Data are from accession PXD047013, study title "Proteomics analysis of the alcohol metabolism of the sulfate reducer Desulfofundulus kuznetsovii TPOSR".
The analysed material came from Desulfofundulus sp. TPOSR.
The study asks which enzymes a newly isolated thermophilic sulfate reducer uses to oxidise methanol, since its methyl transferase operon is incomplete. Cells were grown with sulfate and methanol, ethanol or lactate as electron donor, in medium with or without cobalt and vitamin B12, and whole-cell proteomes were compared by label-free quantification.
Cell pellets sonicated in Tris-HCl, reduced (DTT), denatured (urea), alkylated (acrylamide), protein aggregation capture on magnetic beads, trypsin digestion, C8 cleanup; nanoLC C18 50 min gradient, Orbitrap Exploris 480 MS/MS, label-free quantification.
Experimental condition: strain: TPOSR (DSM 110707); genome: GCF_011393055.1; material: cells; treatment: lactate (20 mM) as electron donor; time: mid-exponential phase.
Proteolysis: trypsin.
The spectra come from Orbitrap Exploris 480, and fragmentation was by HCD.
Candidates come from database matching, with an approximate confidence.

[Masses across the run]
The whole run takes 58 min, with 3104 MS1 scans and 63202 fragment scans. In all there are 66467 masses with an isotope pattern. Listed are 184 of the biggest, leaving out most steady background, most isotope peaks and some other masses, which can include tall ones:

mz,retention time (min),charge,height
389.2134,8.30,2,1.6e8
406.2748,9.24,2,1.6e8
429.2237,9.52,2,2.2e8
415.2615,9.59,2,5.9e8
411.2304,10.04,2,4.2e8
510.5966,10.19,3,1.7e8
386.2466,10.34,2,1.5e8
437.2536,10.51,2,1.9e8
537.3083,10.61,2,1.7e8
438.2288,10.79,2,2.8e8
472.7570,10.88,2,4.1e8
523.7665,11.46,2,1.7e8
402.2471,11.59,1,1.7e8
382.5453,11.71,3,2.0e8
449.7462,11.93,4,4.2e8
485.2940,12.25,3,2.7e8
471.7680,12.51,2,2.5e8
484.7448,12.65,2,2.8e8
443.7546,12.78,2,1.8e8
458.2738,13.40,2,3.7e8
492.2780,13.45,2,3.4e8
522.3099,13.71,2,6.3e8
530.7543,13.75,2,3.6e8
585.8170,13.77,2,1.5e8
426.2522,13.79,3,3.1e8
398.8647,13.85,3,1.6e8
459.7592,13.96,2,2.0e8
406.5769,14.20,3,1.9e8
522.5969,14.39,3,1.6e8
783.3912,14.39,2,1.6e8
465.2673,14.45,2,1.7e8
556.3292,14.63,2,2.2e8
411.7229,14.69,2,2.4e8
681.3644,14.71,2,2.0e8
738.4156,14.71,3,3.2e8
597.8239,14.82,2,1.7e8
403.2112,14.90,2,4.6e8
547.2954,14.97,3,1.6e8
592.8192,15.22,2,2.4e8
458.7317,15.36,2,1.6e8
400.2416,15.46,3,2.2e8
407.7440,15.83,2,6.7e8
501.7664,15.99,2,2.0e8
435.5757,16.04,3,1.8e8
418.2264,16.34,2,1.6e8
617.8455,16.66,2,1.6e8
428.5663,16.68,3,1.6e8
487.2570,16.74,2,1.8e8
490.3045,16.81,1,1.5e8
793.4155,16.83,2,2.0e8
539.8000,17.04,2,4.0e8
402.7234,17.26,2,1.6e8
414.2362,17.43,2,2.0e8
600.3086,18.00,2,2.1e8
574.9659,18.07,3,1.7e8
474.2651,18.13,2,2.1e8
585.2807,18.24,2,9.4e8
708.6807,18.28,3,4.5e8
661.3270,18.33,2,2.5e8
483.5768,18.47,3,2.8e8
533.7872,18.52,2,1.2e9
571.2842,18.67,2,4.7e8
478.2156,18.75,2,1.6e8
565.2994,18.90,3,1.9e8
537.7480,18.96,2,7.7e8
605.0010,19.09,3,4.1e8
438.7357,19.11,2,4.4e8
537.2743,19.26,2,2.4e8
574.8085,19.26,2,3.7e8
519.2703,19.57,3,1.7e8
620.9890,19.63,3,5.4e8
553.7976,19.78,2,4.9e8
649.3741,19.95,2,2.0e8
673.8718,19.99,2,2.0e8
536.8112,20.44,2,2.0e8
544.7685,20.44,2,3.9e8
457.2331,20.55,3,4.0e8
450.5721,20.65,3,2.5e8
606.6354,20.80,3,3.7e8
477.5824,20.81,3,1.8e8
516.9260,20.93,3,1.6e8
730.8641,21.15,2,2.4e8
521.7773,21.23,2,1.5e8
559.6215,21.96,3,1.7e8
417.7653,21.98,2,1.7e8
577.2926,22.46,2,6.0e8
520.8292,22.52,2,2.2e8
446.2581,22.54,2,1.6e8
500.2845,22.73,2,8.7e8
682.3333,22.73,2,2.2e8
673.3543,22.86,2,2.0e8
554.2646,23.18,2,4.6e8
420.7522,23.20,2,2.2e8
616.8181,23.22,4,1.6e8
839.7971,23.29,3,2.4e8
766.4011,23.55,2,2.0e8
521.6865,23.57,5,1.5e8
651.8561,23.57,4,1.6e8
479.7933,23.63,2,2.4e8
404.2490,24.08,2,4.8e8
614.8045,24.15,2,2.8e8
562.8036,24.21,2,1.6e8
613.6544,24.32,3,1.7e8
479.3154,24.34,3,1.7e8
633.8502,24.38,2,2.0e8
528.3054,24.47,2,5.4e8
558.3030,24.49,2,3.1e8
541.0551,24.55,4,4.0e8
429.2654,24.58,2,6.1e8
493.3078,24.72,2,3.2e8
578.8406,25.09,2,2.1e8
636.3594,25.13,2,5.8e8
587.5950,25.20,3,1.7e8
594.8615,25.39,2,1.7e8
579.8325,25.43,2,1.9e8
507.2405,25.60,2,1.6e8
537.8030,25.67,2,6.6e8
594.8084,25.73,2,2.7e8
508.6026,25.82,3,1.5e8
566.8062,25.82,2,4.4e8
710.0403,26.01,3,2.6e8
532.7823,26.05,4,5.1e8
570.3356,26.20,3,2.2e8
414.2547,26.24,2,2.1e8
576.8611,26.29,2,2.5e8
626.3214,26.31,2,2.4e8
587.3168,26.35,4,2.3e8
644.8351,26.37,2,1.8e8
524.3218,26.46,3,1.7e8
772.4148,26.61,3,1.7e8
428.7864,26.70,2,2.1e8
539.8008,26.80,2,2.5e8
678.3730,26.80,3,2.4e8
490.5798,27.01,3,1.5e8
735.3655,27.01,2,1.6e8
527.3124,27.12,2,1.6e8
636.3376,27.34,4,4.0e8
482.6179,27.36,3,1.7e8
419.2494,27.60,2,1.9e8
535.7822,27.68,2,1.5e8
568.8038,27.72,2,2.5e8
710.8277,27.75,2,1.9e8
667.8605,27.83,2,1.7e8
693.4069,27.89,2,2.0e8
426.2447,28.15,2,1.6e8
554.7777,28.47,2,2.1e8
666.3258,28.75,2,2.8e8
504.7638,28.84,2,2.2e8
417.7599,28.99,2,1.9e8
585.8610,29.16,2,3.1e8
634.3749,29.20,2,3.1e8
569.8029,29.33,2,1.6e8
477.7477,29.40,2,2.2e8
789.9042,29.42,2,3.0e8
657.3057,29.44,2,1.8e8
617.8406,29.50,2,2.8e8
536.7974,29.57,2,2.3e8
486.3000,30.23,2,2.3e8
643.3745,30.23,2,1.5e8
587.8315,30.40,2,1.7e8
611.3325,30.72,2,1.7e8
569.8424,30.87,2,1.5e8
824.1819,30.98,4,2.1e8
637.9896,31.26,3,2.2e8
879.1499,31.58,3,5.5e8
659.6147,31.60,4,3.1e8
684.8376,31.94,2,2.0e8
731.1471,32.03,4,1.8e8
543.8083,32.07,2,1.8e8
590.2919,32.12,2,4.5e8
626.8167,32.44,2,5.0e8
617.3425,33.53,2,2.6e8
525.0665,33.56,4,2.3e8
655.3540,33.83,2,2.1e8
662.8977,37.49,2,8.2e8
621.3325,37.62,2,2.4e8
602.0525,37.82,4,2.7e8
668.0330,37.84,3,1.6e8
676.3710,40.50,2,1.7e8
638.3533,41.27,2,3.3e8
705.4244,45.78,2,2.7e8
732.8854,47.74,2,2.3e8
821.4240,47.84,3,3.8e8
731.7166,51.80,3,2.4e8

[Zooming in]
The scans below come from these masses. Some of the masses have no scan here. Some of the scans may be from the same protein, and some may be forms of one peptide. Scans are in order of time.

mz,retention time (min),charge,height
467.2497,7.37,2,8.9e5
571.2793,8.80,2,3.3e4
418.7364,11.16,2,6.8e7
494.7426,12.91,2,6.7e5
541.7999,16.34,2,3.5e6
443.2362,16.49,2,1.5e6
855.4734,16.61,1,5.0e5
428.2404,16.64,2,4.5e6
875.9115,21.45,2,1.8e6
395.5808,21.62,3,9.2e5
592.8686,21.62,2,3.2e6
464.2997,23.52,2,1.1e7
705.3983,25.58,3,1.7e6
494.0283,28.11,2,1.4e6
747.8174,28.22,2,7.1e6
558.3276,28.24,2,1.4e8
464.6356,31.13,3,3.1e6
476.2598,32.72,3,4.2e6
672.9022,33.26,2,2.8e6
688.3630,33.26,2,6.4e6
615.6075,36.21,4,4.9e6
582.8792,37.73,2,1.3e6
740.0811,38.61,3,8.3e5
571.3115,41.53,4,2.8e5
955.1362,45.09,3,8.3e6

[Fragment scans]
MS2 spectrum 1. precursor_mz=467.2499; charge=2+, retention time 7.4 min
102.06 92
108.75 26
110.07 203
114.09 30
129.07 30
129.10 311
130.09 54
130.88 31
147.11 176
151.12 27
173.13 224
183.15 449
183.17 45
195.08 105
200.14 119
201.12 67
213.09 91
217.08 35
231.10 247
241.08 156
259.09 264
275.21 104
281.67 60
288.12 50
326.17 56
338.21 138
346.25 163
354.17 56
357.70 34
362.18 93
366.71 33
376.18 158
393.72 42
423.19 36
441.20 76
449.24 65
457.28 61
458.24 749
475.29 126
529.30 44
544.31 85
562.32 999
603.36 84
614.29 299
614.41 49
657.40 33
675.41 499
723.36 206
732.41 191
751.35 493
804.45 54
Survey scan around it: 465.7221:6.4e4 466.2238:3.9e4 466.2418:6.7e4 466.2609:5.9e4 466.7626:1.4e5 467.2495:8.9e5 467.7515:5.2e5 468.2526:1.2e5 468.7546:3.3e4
Assignment: EEISEAKK - near certain
Source protein: Histidinol dehydrogenase (hisD, A0A1M6IUS5, Desulfofundulus thermosubterraneus)
Identified fragments: 562.32: y5, 458.24: parent-H2O^2+, 675.41: y6, 129.10: y1-H2O, 259.09: b2, 231.10: a2, 173.13: int. IS-CO, 147.11: y1, 346.25: y3, 241.08: b2-H2O, 338.21: y6^2+, 475.29: y4, 200.14: int. AK, 275.21: y2, 102.06: a1, 544.31: y5-H2O, 441.20: b4-H2O, 201.12: int. IS, 457.28: y4-H2O, 281.67: y5^2+, 354.17: b3-H2O, 130.09: y1-NH3, 804.45: y7, 288.12: int. SEA, 393.72: y7-H2O^2+, 217.08: int. SE, 657.40: y6-H2O

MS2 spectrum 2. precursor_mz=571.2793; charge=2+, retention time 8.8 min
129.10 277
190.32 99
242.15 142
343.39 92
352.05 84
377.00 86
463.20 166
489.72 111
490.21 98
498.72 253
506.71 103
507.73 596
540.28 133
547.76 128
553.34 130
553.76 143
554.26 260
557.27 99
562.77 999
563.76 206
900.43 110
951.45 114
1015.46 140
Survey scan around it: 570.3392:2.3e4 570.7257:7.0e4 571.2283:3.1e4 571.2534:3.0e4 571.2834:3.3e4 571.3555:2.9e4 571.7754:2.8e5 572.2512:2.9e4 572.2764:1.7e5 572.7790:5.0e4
Assignment: none found

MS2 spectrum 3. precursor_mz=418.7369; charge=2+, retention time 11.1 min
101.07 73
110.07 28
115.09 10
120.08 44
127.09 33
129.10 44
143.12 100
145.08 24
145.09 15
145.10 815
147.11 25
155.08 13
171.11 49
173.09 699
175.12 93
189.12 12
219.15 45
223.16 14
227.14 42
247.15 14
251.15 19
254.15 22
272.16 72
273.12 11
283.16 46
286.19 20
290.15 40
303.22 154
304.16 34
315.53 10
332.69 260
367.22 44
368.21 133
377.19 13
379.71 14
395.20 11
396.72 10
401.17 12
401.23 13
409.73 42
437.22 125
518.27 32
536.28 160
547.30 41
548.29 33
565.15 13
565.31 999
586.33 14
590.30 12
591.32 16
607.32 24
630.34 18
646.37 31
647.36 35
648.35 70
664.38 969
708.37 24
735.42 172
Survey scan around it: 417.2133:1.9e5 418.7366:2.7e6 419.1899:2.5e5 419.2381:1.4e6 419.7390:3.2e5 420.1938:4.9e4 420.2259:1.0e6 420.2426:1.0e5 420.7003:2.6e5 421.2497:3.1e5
Assignment: TAVFDRK - near certain
Source protein: Uncharacterized conserved protein, DUF169 family (SAMN02745219_02339, A0A1M6IIP1, Desulfofundulus thermosubterraneus)
Identified fragments: 565.31: y4, 664.38: y5, 145.10: a2, 173.09: b2, 332.69: y5^2+, 735.42: y6, 303.22: y2, 368.21: y6^2+, 143.12: int. AV-CO, 272.16: b3, 171.11: int. AV, 283.16: y4^2+, 219.15: int. VF-CO, 120.08: Imm-F, 129.10: y1-H2O, 409.73: parent-H2O^2+, 547.30: y4-H2O, 647.36: y5-NH3, 548.29: y4-NH3, 518.27: int. VFDR, 646.37: y5-H2O, 147.11: y1, 254.15: b3-H2O, 286.19: y2-NH3, 247.15: int. VF, 155.08: b2-H2O

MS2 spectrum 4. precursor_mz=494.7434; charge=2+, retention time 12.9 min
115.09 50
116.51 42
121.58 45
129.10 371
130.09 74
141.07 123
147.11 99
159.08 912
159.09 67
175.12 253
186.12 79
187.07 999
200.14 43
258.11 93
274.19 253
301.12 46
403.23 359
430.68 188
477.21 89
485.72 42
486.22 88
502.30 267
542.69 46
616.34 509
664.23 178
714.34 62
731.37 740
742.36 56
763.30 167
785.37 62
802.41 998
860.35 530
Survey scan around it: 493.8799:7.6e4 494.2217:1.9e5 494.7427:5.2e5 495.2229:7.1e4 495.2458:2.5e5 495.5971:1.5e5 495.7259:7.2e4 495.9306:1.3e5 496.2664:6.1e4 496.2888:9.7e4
Assignment: DAADNVEVR - near certain
Source protein: Serine--tRNA ligase (serS, A0A1M6LFE2, Desulfofundulus thermosubterraneus)
Identified fragments: 187.07: b2, 802.41: y7, 159.08: a2, 731.37: y6, 616.34: y5, 403.23: y3, 502.30: y4, 175.12: y1, 274.19: y2, 258.11: b3, 714.34: y6-NH3, 301.12: int. ADN

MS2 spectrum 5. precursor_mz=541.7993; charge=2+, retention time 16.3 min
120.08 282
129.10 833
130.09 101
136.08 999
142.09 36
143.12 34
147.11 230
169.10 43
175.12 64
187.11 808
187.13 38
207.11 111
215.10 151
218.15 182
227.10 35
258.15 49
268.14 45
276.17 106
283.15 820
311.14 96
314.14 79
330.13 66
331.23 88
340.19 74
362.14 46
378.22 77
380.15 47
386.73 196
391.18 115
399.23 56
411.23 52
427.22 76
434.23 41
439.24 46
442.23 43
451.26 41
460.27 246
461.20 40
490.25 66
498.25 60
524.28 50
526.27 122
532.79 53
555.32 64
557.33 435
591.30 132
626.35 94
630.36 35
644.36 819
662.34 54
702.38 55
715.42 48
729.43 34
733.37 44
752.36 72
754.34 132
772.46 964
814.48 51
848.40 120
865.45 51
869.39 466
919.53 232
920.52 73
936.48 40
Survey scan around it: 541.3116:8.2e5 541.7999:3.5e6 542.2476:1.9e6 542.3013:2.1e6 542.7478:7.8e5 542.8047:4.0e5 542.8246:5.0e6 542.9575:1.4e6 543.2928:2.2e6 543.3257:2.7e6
Assignment: YFKSPEIAK - near certain
Source protein: Uncharacterized conserved protein, DUF169 family (SAMN02745219_02339, A0A1M6IIP1, Desulfofundulus thermosubterraneus)
Identified fragments: 136.08: Imm-Y, 772.46: y7, 129.10: y1-H2O, 283.15: a2, 644.36: y6, 557.33: y5, 120.08: Imm-F, 919.53: y8, 147.11: y1, 386.73: y7^2+, 218.15: y2, 526.27: b4, 130.09: y1-NH3, 311.14: b2, 626.35: y6-H2O, 331.23: y3, 314.14: int. SPE, 378.22: y7-NH3^2+, 427.22: int. SPEI, 340.19: int. PEI, 752.36: b6, 532.79: parent-H2O^2+, 411.23: int. PEIA, 865.45: b7, 439.24: b3, 451.26: y8-H2O^2+, 936.48: b8, 227.10: int. PE
Probable co-eluting peptide: DVDYTVDEK, charge 2, m/z 542.25; its peaks: 215.10: b2, 330.13: b3, 391.18: y3, 490.25: y4, 591.30: y5, 869.39: y7

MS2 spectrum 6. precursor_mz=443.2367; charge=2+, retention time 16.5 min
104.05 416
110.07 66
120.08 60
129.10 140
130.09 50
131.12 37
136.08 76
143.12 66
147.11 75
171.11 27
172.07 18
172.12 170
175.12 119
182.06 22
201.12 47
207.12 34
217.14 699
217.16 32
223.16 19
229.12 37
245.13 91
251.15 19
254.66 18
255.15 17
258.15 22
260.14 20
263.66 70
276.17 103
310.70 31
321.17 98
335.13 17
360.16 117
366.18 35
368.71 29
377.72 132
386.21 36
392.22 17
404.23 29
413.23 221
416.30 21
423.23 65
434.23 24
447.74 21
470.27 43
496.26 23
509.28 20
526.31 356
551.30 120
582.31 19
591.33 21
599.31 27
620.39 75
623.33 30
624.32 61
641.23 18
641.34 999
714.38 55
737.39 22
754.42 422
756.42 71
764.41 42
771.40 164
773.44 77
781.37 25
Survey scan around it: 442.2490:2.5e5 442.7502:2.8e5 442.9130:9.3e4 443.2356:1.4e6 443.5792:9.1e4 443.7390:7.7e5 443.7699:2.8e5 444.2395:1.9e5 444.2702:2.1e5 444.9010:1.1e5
Assignment: MLDLHTR - near certain
Source protein: Serine--tRNA ligase (serS, A0A1M6LFE2, Desulfofundulus thermosubterraneus)
Identified fragments: 641.34: y5, 217.14: a2, 754.42: y6, 104.05: Imm-M, 526.31: y4, 413.23: y3, 377.72: y6^2+, 175.12: y1, 360.16: b3, 276.17: y2, 321.17: y5^2+, 245.13: b2, 263.66: y4^2+, 110.07: Imm-H, 624.32: y5-NH3, 201.12: int. LD-CO, 229.12: int. LD, 366.18: int. DLH, 623.33: y5-H2O, 368.71: y6-H2O^2+, 434.23: parent-H2O^2+, 737.39: y6-NH3, 223.16: int. LH-CO, 251.15: int. LH, 254.66: y4-H2O^2+, 255.15: y4-NH3^2+

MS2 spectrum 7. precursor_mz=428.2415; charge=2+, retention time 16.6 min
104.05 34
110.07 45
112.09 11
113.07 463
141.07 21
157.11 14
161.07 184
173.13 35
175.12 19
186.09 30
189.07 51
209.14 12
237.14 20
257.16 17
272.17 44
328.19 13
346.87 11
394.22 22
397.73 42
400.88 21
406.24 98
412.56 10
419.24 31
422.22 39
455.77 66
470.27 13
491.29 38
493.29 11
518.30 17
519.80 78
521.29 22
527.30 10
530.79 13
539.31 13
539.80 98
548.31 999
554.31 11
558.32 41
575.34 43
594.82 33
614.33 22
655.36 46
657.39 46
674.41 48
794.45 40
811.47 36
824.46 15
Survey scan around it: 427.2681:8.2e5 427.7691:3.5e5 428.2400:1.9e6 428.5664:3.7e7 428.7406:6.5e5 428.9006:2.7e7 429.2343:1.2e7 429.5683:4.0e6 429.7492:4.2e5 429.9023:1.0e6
Assignment: QLNDLPR - very likely
Source protein: Histidinol dehydrogenase (hisD, A0A1M6IUS5, Desulfofundulus thermosubterraneus)
Identified fragments: 272.17: y2, 419.24: parent-H2O^2+, 614.33: y5, 175.12: y1, 157.11: y1-H2O, 112.09: Imm-R-NH3

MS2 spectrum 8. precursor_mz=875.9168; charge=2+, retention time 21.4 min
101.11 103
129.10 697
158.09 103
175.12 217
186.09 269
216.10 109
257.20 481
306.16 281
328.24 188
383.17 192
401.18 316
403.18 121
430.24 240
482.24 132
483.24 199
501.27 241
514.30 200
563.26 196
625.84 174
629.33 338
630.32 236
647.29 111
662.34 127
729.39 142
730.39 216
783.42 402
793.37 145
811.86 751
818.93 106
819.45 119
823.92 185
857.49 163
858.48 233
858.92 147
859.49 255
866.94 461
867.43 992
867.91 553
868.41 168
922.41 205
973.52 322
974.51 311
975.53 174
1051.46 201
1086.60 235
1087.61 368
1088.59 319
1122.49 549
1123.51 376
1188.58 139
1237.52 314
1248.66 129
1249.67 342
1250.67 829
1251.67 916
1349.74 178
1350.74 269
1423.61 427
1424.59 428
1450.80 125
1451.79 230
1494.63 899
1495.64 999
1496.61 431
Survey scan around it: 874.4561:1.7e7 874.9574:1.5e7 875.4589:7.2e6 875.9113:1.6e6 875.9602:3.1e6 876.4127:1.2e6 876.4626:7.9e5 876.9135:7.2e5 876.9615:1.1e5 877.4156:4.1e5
Assignment: KKAGEDAEEMVQEMR - near certain
Source protein: Serine--tRNA ligase (serS, A0A1M6LFE2, Desulfofundulus thermosubterraneus)
Identified fragments: 1495.64: y13 M+1, 1494.63: y13, 811.86: y14^2+, 1122.49: y9, 257.20: b2, 1423.61: y12, 629.33: b6, 1237.52: y10, 306.16: y2, 175.12: y1, 922.41: y7, 1051.46: y8, 514.30: b5, 563.26: y4, 328.24: b3, 793.37: y6, 1188.58: b11, 662.34: y5, 158.09: y1-NH3, 101.11: a1
Probable co-eluting peptide: NANTVYLDKVEAPASR, charge 2, m/z 874.46; its peaks: 186.09: b2, 401.18: b4, 430.24: y4, 630.32: y6, 729.39: y7, 857.49: y8, 1248.66: y11

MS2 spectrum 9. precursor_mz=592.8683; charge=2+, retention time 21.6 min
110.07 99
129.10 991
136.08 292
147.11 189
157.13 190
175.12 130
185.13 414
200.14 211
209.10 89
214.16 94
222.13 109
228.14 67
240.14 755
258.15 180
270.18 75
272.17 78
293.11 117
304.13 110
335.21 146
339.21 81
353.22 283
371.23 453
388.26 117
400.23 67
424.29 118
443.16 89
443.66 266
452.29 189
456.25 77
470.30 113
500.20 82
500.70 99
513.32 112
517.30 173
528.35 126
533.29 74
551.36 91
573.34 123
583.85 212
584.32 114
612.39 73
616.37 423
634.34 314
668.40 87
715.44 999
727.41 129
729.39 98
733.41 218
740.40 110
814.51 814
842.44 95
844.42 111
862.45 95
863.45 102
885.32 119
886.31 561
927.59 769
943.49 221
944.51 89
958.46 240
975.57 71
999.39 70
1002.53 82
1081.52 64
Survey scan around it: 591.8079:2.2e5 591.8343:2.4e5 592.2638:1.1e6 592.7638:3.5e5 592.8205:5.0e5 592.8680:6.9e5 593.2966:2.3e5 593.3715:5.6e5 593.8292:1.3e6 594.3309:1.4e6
Assignment: EKLVVVEQLK - near certain
Source protein: Serine--tRNA ligase (serS, A0A1M6LFE2, Desulfofundulus thermosubterraneus)
Identified fragments: 715.44: y6, 129.10: y1-H2O, 814.51: y7, 927.59: y8, 240.14: b2-H2O, 371.23: b3, 616.37: y5, 353.22: b3-H2O, 147.11: y1, 452.29: b4-H2O, 258.15: b2, 517.30: y4, 528.35: y9^2+, 388.26: y3, 470.30: b4, 551.36: b5-H2O, 456.25: int. VVEQ

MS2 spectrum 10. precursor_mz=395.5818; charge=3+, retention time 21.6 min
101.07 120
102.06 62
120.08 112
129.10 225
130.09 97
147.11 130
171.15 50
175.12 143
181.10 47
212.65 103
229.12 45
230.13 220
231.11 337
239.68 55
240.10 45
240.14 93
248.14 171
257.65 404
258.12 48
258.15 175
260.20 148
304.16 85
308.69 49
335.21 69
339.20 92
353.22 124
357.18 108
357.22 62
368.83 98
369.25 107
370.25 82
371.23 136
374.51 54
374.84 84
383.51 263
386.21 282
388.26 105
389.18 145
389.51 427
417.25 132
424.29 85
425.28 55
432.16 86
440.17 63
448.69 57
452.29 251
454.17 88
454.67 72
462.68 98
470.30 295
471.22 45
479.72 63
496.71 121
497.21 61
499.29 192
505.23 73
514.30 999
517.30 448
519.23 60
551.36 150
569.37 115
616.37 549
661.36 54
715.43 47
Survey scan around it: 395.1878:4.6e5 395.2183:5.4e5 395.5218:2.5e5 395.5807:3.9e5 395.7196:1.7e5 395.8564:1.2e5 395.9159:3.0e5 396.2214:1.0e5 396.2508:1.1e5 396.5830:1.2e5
Same neutral mass as scan 9, in a different charge state and at about the same time. Shared peaks include scan 9's b3, b4, y1, y3, y4, y5 and y6.
Assignment: EKLVVVEQLK - near certain
Source protein: Serine--tRNA ligase (serS, A0A1M6LFE2, Desulfofundulus thermosubterraneus)
Identified fragments: 616.37: y5, 517.30: y4, 470.30: b4, 452.29: b4-H2O, 129.10: y1-H2O, 499.29: y4-H2O, 551.36: b5-H2O, 260.20: y2, 371.23: b3, 147.11: y1, 353.22: b3-H2O, 101.07: Imm-Q, 569.37: b5, 357.18: int. VEQ, 388.26: y3, 130.09: y1-NH3, 240.14: b2-H2O, 370.25: y3-H2O, 102.06: a1, 308.69: y5^2+, 715.43: y6

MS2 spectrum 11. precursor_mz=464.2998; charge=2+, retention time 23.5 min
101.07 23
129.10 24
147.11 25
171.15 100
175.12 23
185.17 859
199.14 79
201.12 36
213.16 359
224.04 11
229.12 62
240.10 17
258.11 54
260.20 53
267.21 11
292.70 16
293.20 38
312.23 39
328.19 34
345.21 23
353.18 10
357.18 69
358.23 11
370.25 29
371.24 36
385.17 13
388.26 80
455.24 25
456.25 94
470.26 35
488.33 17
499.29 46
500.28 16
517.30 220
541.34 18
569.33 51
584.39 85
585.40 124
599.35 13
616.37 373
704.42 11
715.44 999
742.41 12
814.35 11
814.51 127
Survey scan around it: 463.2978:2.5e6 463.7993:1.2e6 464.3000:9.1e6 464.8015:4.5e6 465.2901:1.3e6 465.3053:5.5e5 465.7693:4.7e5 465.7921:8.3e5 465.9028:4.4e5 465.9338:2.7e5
Against scan 9, the neutral mass is about 257.14 Da lighter. Shared peaks include that scan's y1, y3, y4, y5, y6 and y7. Moved by the same mass: scan 9's b4 to 213.16 (b2 here).
Assignment: LVVVEQLK - near certain
Source protein: Serine--tRNA ligase (serS, A0A1M6LFE2, Desulfofundulus thermosubterraneus)
Identified fragments: 715.44: y6, 185.17: a2, 616.37: y5, 213.16: b2, 517.30: y4, 814.51: y7, 171.15: int. VV-CO, 456.25: int. VVEQ, 388.26: y3, 199.14: int. VV, 357.18: int. VEQ, 229.12: int. VE, 258.11: int. EQ, 260.20: y2, 499.29: y4-H2O, 312.23: b3, 201.12: int. VE-CO, 470.26: int. VEQL, 328.19: int. VVE, 370.25: y3-H2O, 147.11: y1, 129.10: y1-H2O, 101.07: Imm-Q, 240.10: int. EQ-H2O, 599.35: y5-NH3, 358.23: y6^2+

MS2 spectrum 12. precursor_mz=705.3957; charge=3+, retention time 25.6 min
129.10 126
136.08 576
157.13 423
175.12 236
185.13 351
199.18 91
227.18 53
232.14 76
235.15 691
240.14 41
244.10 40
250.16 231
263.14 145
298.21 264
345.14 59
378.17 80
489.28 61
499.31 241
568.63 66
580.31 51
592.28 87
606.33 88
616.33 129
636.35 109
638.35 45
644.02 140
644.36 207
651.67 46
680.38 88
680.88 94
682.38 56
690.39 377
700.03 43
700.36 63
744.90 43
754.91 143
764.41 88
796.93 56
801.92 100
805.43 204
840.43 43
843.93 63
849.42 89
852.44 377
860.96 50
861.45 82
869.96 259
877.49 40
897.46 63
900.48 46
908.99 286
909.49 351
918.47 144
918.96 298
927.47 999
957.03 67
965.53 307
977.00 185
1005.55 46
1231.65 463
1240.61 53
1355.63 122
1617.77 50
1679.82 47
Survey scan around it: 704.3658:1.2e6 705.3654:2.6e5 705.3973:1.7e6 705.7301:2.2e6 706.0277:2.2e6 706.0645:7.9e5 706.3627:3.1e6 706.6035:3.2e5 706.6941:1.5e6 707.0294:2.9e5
Assignment: AILLTNEKPEGALQFKEGR - near certain
Source protein: Uncharacterized conserved protein, DUF169 family (SAMN02745219_02339, A0A1M6IIP1, Desulfofundulus thermosubterraneus)
Identified fragments: 1231.65: y11, 157.13: a2, 852.44: y15^2+, 909.49: y16^2+ M+1, 185.13: b2, 965.53: y17^2+, 908.99: y16^2+, 298.21: b3, 175.12: y1, 644.36: y17^3+ M+1, 644.02: y17^3+, 616.33: y11^2+, 636.35: y5, 801.92: y14^2+, 680.88: y12^2+ M+1, 606.33: y16^3+, 680.38: y12^2+, 764.41: y6, 232.14: y2, 843.93: y15-NH3^2+, 489.28: y4, 345.14: int. TNE, 900.48: y16-NH3^2+, 1005.55: y9, 744.90: y13^2+, 877.49: y7

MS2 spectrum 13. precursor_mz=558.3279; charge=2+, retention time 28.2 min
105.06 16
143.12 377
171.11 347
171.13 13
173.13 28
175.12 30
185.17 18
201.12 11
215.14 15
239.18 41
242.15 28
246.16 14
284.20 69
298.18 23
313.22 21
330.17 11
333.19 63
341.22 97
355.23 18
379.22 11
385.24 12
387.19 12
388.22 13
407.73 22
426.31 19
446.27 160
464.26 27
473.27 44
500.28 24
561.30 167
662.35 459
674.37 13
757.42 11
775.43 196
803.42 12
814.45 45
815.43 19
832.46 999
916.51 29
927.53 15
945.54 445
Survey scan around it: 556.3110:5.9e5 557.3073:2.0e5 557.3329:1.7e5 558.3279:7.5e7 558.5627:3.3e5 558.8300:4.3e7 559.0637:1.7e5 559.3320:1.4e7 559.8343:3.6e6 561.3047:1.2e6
Assignment: AVIGLTDISAR - near certain
Source protein: Uncharacterized conserved protein, DUF169 family (SAMN02745219_02339, A0A1M6IIP1, Desulfofundulus thermosubterraneus)
Identified fragments: 832.46: y8, 662.35: y6, 945.54: y9, 143.12: a2, 171.11: b2, 775.43: y7, 561.30: y5, 446.27: y4, 341.22: b4, 284.20: b3, 333.19: y3, 814.45: y8-H2O, 473.27: y9^2+, 175.12: y1, 173.13: int. IS-CO, 464.26: y9-H2O^2+, 407.73: y8-H2O^2+, 313.22: a4, 815.43: y8-NH3, 215.14: int. LT, 927.53: y9-H2O, 246.16: y2, 388.22: y7^2+, 385.24: int. IGLT, 387.19: int. GLTD, 379.22: y7-H2O^2+, 201.12: int. IS, 757.42: y7-H2O, 330.17: int. LTD

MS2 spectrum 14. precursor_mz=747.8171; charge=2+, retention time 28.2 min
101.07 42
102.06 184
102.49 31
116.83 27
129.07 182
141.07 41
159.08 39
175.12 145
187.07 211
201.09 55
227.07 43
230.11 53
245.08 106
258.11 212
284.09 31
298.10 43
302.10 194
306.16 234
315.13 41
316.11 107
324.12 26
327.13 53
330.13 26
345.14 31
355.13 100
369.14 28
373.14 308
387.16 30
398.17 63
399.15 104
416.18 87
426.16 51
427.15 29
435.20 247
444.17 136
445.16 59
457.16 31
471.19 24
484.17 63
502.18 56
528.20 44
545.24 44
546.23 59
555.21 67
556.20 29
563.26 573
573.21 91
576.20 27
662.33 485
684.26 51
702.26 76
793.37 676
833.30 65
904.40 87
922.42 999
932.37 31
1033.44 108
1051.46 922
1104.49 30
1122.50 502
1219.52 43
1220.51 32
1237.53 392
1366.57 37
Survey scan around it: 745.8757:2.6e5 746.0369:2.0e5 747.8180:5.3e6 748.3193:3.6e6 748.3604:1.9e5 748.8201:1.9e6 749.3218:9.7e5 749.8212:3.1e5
Against scan 8, the neutral mass is about 256.20 Da lighter. Recurring here: scan 8's y2, y4, y5, y6, y7, y8, y9 and y10. Shifted by that mass: scan 8's b5 to 258.11 (b3 here), b6 to 373.14 (b4 here), b11 to 932.37 (b9 here).
Assignment: AGEDAEEMVQEMR - near certain
Source protein: Serine--tRNA ligase (serS, A0A1M6LFE2, Desulfofundulus thermosubterraneus)
Identified fragments: 922.42: y7, 1051.46: y8, 793.37: y6, 563.26: y4, 1122.50: y9, 662.33: y5, 1237.53: y10, 373.14: b4, 435.20: y3, 306.16: y2, 258.11: b3, 187.07: int. GE, 302.10: int. GED, 102.06: Imm-E, 129.07: b2, 175.12: y1, 444.17: b5, 1033.44: y8-H2O, 316.11: int. EDA, 245.08: int. ED, 355.13: b4-H2O, 573.21: b6, 904.40: y7-H2O, 416.18: a5, 702.26: b7, 555.21: b6-H2O, 833.30: b8, 546.23: y4-NH3, 445.16: int. EDAE, 201.09: int. AE, 230.11: a3, 426.16: b5-H2O, 684.26: b7-H2O, 298.10: int. EDA-H2O, 227.07: int. ED-H2O, 1219.52: y10-H2O, 101.07: a2, 159.08: int. GE-CO, 1366.57: y11, 1220.51: y10-NH3, 284.09: int. GED-H2O, 932.37: b9, 345.14: a4, 1104.49: y9-H2O, 330.13: int. AEE

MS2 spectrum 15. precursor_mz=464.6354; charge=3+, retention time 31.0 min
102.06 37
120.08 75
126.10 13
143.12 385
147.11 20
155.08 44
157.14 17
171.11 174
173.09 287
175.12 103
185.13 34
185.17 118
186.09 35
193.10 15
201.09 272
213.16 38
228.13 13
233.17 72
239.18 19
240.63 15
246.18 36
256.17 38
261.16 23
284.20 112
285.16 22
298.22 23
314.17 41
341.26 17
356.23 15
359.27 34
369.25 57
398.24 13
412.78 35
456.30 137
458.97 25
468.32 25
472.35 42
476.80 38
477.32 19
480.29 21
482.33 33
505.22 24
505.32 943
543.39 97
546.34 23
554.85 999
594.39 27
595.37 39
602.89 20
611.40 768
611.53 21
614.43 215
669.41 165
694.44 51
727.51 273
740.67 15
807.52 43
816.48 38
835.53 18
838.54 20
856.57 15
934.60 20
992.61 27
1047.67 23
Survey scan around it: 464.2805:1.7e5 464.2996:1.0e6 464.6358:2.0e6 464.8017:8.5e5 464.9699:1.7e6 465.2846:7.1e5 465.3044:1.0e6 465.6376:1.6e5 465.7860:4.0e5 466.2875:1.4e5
Assignment: GLLVGQLVRPLAR - near certain
Source protein: Histidinol dehydrogenase (hisD, A0A1M6IUS5, Desulfofundulus thermosubterraneus)
Identified fragments: 554.85: y10^2+, 505.32: y9^2+, 611.40: y11^2+, 143.12: a2, 171.11: b2, 456.30: y4, 185.17: int. LV-CO, 284.20: b3, 175.12: y1, 694.44: y6-NH3, 807.52: y7-NH3, 595.37: y5-NH3, 213.16: int. LV, 476.80: y8^2+, 186.09: int. GQ, 412.78: y7^2+, 185.13: int. LA, 992.61: y9-NH3, 546.34: y10-NH3^2+, 285.16: int. VGQ, 602.89: y11-NH3^2+, 157.14: int. LA-CO, 356.23: y6^2+, 398.24: int. LVGQ

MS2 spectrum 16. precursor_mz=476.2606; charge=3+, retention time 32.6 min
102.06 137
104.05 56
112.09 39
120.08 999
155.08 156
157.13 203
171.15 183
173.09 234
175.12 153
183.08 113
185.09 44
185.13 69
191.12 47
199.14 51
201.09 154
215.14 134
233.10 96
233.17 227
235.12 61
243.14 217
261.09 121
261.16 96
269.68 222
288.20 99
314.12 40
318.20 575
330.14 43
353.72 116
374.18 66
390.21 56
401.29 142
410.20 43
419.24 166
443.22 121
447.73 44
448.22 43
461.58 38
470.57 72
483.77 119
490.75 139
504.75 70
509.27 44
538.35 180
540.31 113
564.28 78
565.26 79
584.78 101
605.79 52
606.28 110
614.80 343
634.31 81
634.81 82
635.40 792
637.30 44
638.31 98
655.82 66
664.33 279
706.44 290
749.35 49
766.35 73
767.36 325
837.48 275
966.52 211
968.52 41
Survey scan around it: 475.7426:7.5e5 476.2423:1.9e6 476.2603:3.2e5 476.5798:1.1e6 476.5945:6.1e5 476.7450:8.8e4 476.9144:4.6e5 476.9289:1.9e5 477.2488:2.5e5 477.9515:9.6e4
Assignment: EAFLEMAPHIIR - very likely
Source protein: Histidinol dehydrogenase (hisD, A0A1M6IUS5, Desulfofundulus thermosubterraneus)
Identified fragments: 120.08: Imm-F, 635.40: y5, 318.20: y5^2+, 706.44: y6, 837.48: y7, 173.09: a2, 269.68: y4^2+, 243.14: int. LE, 966.52: y8, 538.35: y4, 419.24: y7^2+, 201.09: b2, 175.12: y1, 401.29: y3, 102.06: a1, 215.14: int. LE-CO, 261.09: int. EM, 483.77: y8^2+, 353.72: y6^2+, 540.31: y9^2+, 183.08: b2-H2O, 288.20: y2, 233.10: int. EM-CO, 261.16: y4-NH3^2+, 374.18: int. LEM, 235.12: int. PH, 390.21: int. FLE, 104.05: Imm-M, 330.14: b3-H2O, 112.09: Imm-R-NH3

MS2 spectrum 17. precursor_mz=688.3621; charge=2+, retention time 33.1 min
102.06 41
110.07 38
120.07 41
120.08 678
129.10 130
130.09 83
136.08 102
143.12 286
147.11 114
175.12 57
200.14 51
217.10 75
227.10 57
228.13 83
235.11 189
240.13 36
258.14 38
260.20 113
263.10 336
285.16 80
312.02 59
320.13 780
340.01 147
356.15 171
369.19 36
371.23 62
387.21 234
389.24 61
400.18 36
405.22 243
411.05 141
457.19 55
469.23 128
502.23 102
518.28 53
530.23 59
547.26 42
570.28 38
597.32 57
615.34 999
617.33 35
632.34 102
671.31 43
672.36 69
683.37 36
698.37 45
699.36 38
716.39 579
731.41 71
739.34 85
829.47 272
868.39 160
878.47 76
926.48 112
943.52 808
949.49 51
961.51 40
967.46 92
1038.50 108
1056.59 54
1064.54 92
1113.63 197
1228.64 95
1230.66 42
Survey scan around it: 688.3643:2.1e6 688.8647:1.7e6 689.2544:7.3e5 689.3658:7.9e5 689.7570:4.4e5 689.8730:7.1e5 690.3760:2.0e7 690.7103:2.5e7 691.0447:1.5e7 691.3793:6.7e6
Assignment: FDGINLTPEELK - near certain
Source protein: Histidinol dehydrogenase (hisD, A0A1M6IUS5, Desulfofundulus thermosubterraneus)
Identified fragments: 615.34: y5, 943.52: y8, 320.13: b3, 120.08: Imm-F, 716.39: y6, 263.10: b2, 829.47: y7, 1113.63: y10, 235.11: a2, 356.15: int. PEE, 129.10: y1-H2O, 469.23: int. PEEL, 147.11: y1, 260.20: y2, 926.48: y8-NH3, 1228.64: y11, 228.13: int. IN, 130.09: y1-NH3, 285.16: int. GIN, 371.23: y3-H2O, 389.24: y3, 530.23: b5-NH3, 597.32: y5-H2O, 227.10: int. PE, 457.19: int. TPEE, 1056.59: y9, 518.28: y4, 200.14: int. IN-CO, 698.37: y6-H2O, 547.26: b5, 102.06: Imm-E, 699.36: y6-NH3, 400.18: int. DGIN
Probable co-eluting peptide: EALDAFVEVTQR, charge 2, m/z 689.36; its peaks: 175.12: y1, 632.34: y5, 731.41: y6, 878.47: y7, 1064.54: y9

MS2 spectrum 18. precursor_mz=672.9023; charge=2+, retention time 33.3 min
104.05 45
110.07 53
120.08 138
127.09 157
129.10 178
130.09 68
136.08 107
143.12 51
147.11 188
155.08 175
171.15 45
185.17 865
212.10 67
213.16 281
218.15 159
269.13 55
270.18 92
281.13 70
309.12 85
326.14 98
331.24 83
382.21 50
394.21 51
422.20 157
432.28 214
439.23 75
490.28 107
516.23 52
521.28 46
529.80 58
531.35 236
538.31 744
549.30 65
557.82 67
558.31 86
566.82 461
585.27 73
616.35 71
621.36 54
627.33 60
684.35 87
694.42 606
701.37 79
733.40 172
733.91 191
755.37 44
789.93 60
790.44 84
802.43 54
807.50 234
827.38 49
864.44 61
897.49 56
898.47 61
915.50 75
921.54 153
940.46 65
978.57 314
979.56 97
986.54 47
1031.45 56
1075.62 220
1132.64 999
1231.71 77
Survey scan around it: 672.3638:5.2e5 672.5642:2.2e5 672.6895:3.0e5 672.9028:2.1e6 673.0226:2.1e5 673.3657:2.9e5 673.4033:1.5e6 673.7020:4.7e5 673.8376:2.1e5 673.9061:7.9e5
Assignment: IVGPGNLYVTLAK - near certain
Source protein: Histidinol dehydrogenase (hisD, A0A1M6IUS5, Desulfofundulus thermosubterraneus)
Identified fragments: 1132.64: y11, 185.17: a2, 538.31: y10^2+, 694.42: y6, 566.82: y11^2+, 978.57: y9, 213.16: b2, 531.35: y5, 807.50: y7, 1075.62: y10, 432.28: y4, 147.11: y1, 129.10: y1-H2O, 155.08: int. GP, 218.15: y2, 127.09: int. GP-CO, 921.54: y8, 136.08: Imm-Y, 270.18: b3, 558.31: y11-NH3^2+, 331.24: y3, 1231.71: y12, 616.35: y12^2+, 130.09: y1-NH3, 557.82: y11-H2O^2+, 212.10: int. GPG, 529.80: y10-NH3^2+, 269.13: int. PGN, 382.21: int. PGNL, 521.28: b6-NH3

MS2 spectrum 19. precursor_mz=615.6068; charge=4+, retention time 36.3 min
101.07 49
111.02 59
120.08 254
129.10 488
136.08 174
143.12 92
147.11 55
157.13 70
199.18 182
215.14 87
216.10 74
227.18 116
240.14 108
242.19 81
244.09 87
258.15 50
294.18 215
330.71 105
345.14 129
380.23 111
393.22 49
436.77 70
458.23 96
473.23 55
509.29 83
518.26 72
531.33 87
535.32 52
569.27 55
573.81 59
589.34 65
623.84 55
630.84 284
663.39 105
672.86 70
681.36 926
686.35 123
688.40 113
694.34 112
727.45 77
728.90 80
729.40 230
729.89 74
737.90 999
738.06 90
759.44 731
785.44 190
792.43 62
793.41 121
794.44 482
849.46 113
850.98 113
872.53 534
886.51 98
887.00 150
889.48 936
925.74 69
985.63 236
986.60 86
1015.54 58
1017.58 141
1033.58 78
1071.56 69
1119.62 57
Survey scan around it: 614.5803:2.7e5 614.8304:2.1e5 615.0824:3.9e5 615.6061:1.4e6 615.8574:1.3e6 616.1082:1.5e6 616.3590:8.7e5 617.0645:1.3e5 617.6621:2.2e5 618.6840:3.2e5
Assignment: LKYSPVAILLTNEKPEGALQFK - near certain
Source protein: Uncharacterized conserved protein, DUF169 family (SAMN02745219_02339, A0A1M6IIP1, Desulfofundulus thermosubterraneus)
Identified fragments: 737.90: y13^2+, 889.48: y8, 681.36: y12^2+, 759.44: b7, 872.53: b8, 129.10: y1-H2O, 794.44: y14^2+, 630.84: y11^2+, 120.08: Imm-F, 985.63: b9, 294.18: y2, 785.44: y14-H2O^2+, 199.18: int. IL-CO, 136.08: Imm-Y, 1017.58: y9, 345.14: int. TNE, 227.18: int. IL, 850.98: y15^2+, 688.40: b6, 380.23: b7^2+, 240.14: int. EK-H2O, 663.39: y6, 886.51: y16^2+, 458.23: int. LTNE, 244.09: int. NE, 215.14: int. LT, 509.29: y9^2+, 242.19: b2, 728.90: y13-H2O^2+, 216.10: int. TN, 436.77: b8^2+, 589.34: b5, 792.43: y7, 573.81: y10^2+, 473.23: int. TNEK, 147.11: y1, 535.32: y4, 258.15: int. EK, 101.07: Imm-Q

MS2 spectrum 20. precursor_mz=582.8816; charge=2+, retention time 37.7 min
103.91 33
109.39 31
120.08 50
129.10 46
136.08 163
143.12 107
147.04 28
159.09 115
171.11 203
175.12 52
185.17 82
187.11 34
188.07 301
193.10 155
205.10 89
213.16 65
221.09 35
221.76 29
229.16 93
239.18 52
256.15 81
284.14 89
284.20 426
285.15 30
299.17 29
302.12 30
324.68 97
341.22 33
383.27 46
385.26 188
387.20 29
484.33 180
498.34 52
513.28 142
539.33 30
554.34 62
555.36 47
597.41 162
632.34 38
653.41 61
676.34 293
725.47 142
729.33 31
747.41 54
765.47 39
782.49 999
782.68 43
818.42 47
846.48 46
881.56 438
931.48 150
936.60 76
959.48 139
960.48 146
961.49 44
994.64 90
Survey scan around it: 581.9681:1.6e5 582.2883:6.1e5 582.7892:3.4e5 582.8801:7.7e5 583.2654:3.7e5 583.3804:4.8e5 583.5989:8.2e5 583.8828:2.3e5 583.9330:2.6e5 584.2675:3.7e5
Against scan 15, the neutral mass is about 227.14 Da lighter. The peaks in common include that scan's b2 and b3. Shifted by that mass: scan 15's y4 to 229.16 (y2 here).
Assignment: GLLVGQLVRPL - near certain
Source protein: Histidinol dehydrogenase (hisD, A0A1M6IUS5, Desulfofundulus thermosubterraneus)
Identified fragments: 782.49: y7, 881.56: y8, 284.20: b3, 171.11: b2, 385.26: y3, 484.33: y4, 597.41: y5, 725.47: y6, 143.12: a2, 229.16: y2, 994.64: y9, 185.17: int. LV-CO, 936.60: b9, 213.16: int. LV, 383.27: b4, 765.47: y7-NH3, 341.22: int. QLV, 299.17: int. GQL

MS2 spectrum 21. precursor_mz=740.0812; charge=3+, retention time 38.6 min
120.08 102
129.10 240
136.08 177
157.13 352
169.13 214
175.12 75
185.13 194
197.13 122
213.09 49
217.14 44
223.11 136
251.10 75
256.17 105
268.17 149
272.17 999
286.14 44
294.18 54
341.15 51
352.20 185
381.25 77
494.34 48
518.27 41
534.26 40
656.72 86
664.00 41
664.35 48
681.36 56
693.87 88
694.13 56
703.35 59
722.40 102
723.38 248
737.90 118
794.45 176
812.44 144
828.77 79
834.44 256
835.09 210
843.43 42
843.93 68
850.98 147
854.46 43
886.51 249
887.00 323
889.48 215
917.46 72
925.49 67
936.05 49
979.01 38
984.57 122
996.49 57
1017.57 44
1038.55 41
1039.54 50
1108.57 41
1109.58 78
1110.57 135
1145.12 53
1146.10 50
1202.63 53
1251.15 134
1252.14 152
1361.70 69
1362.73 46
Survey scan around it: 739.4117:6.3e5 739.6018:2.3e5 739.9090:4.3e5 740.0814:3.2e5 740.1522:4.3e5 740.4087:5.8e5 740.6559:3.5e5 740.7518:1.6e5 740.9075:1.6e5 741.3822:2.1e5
Compared with scan 19, this peptide measures about 241.18 Da lighter. The peaks in common include that scan's y2, y8, y9, y12^2+, y13^2+, y14^2+, y15^2+ and y16^2+. Moved by the same mass: that scan's b7 to 518.27 (b5 here).
Assignment: YSPVAILLTNEKPEGALQFK - near certain
Source protein: Uncharacterized conserved protein, DUF169 family (SAMN02745219_02339, A0A1M6IIP1, Desulfofundulus thermosubterraneus)
Identified fragments: 887.00: y16^2+ M+1, 886.51: y16^2+, 129.10: y1-H2O, 889.48: y8, 136.08: Imm-Y, 794.45: y14^2+, 268.17: y4^2+, 850.98: y15^2+, 223.11: a2, 984.57: y18^2+, 737.90: y13^2+, 120.08: Imm-F, 656.72: y18^3+, 381.25: int. PVAI, 251.10: b2, 1361.70: y12, 681.36: y12^2+, 294.18: y2, 936.05: y17^2+, 1017.57: y9, 518.27: b5

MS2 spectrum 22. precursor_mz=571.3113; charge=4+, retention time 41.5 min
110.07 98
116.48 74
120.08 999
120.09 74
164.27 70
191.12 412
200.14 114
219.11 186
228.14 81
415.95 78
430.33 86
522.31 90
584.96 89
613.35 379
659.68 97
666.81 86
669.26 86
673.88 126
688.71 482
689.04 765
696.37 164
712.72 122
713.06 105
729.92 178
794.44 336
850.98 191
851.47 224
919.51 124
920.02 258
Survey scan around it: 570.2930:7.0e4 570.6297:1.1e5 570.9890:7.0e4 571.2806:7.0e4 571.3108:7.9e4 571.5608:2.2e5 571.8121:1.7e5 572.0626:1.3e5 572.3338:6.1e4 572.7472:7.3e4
Assignment: FAPEHLELVVRD[+14.0157]PFSWLGR - long shot; alternatively FAPEHLELVVR[+14.0157]DPFSWLGR - long shot
The fragments leave the site open.
Source protein: Histidinol dehydrogenase (hisD, A0A1M6IUS5, Desulfofundulus thermosubterraneus), if the peptide is right
Identified fragments for the first candidate: 120.08: Imm-F, 689.04: y17^3+ M+1, 688.71: y17^3+, 191.12: a2, 613.35: y15^3+, 794.44: y13^2+, 920.02: y15^2+ M+1, 850.98: y14^2+, 219.11: b2, 729.92: y12^2+, 919.51: y15^2+, 110.07: Imm-H

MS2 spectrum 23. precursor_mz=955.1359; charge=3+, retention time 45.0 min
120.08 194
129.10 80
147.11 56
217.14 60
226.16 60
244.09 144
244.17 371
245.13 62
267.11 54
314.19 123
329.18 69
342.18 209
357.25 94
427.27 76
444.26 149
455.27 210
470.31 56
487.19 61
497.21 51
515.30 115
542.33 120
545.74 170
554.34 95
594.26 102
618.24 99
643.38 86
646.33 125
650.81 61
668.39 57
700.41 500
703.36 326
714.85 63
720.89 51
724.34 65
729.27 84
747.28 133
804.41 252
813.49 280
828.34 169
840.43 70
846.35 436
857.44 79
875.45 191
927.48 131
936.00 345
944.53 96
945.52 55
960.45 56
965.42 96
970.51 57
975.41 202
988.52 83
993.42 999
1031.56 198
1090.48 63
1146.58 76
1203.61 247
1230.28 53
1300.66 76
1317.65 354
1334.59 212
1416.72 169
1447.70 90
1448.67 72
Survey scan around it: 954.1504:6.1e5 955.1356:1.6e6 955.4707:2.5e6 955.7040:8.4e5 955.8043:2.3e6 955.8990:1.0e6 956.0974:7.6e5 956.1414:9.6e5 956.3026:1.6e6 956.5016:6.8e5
Assignment: EHGYVEVFP[+15.9949]PFVVNSDSMIGTGQLPK - long shot; alternatively EHGYVEVFPP[+15.9949]FVVNSDSMIGTGQLPK - long shot
The fragments leave the site open.
Source protein: a variant or close relative of Serine--tRNA ligase (serS, A0A1M6LFE2, Desulfofundulus thermosubterraneus), if the peptide is right
Identified fragments for the first candidate: 700.41: y7, 244.17: y2, 813.49: y8, 1031.56: y10, 120.08: Imm-F, 542.33: y5, 944.53: y9, 357.25: y3, 643.38: y6, 129.10: y1-H2O, 1146.58: y11, 329.18: int. IGTG, 487.19: b4, 650.81: b11-H2O^2+, 226.16: y2-H2O, 147.11: y1, 960.45: b17^2+, 267.11: b2

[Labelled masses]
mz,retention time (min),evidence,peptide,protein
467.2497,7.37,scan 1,EEISEAKK,hisD
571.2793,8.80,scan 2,unlabelled,-
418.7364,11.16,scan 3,TAVFDRK,"Uncharacterized conserved protein, DUF169 family (A0A1M6IIP1)"
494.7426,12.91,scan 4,DAADNVEVR,serS
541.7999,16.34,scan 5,YFKSPEIAK,"Uncharacterized conserved protein, DUF169 family (A0A1M6IIP1)"
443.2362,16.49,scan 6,MLDLHTR,serS
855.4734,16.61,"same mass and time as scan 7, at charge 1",QLNDLPR,hisD
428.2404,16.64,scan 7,QLNDLPR,hisD
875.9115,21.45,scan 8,KKAGEDAEEMVQEMR,serS
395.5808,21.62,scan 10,EKLVVVEQLK,serS
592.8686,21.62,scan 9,EKLVVVEQLK,serS
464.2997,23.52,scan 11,LVVVEQLK,serS
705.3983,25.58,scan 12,AILLTNEKPEGALQFKEGR,"Uncharacterized conserved protein, DUF169 family (A0A1M6IIP1)"
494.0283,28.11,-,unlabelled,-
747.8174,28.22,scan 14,AGEDAEEMVQEMR,serS
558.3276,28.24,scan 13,AVIGLTDISAR,"Uncharacterized conserved protein, DUF169 family (A0A1M6IIP1)"
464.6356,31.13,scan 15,GLLVGQLVRPLAR,hisD
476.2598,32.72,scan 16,EAFLEMAPHIIR,hisD
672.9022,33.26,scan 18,IVGPGNLYVTLAK,hisD
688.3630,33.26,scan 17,FDGINLTPEELK,hisD
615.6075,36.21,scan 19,LKYSPVAILLTNEKPEGALQFK,"Uncharacterized conserved protein, DUF169 family (A0A1M6IIP1)"
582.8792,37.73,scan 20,GLLVGQLVRPL,hisD
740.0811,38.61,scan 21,YSPVAILLTNEKPEGALQFK,"Uncharacterized conserved protein, DUF169 family (A0A1M6IIP1)"
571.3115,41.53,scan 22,FAPEHLELVVRD[+14.0157]PFSWLGR (only a guess),"hisD, if the peptide is right"
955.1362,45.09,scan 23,EHGYVEVFP[+15.9949]PFVVNSDSMIGTGQLPK (only a guess),"a variant or close relative of serS, if the peptide is right"

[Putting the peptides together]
- Scans 1, 7, 15, 16, 17, 18 and 20: 7 peptides of Histidinol dehydrogenase (hisD, A0A1M6IUS5, Desulfofundulus thermosubterraneus). These scans cover residues 52-63, 67-74, 110-122, 206-218, 285-291 and 396-407 of its 435 residues. Scan 22 may belong here too.
- Scans 3, 5, 12, 13, 19 and 21: 6 peptides of Uncharacterized conserved protein, DUF169 family (SAMN02745219_02339, A0A1M6IIP1, Desulfofundulus thermosubterraneus). These scans cover residues 11-35, 51-57, 114-122 and 207-217 of its 264 residues.
- Scans 4, 6, 8, 9, 10, 11 and 14: 6 peptides of Serine--tRNA ligase (serS, A0A1M6LFE2, Desulfofundulus thermosubterraneus). These scans cover residues 39-48, 62-76, 116-124 and 180-186 of its 424 residues. Scan 23 may belong here too.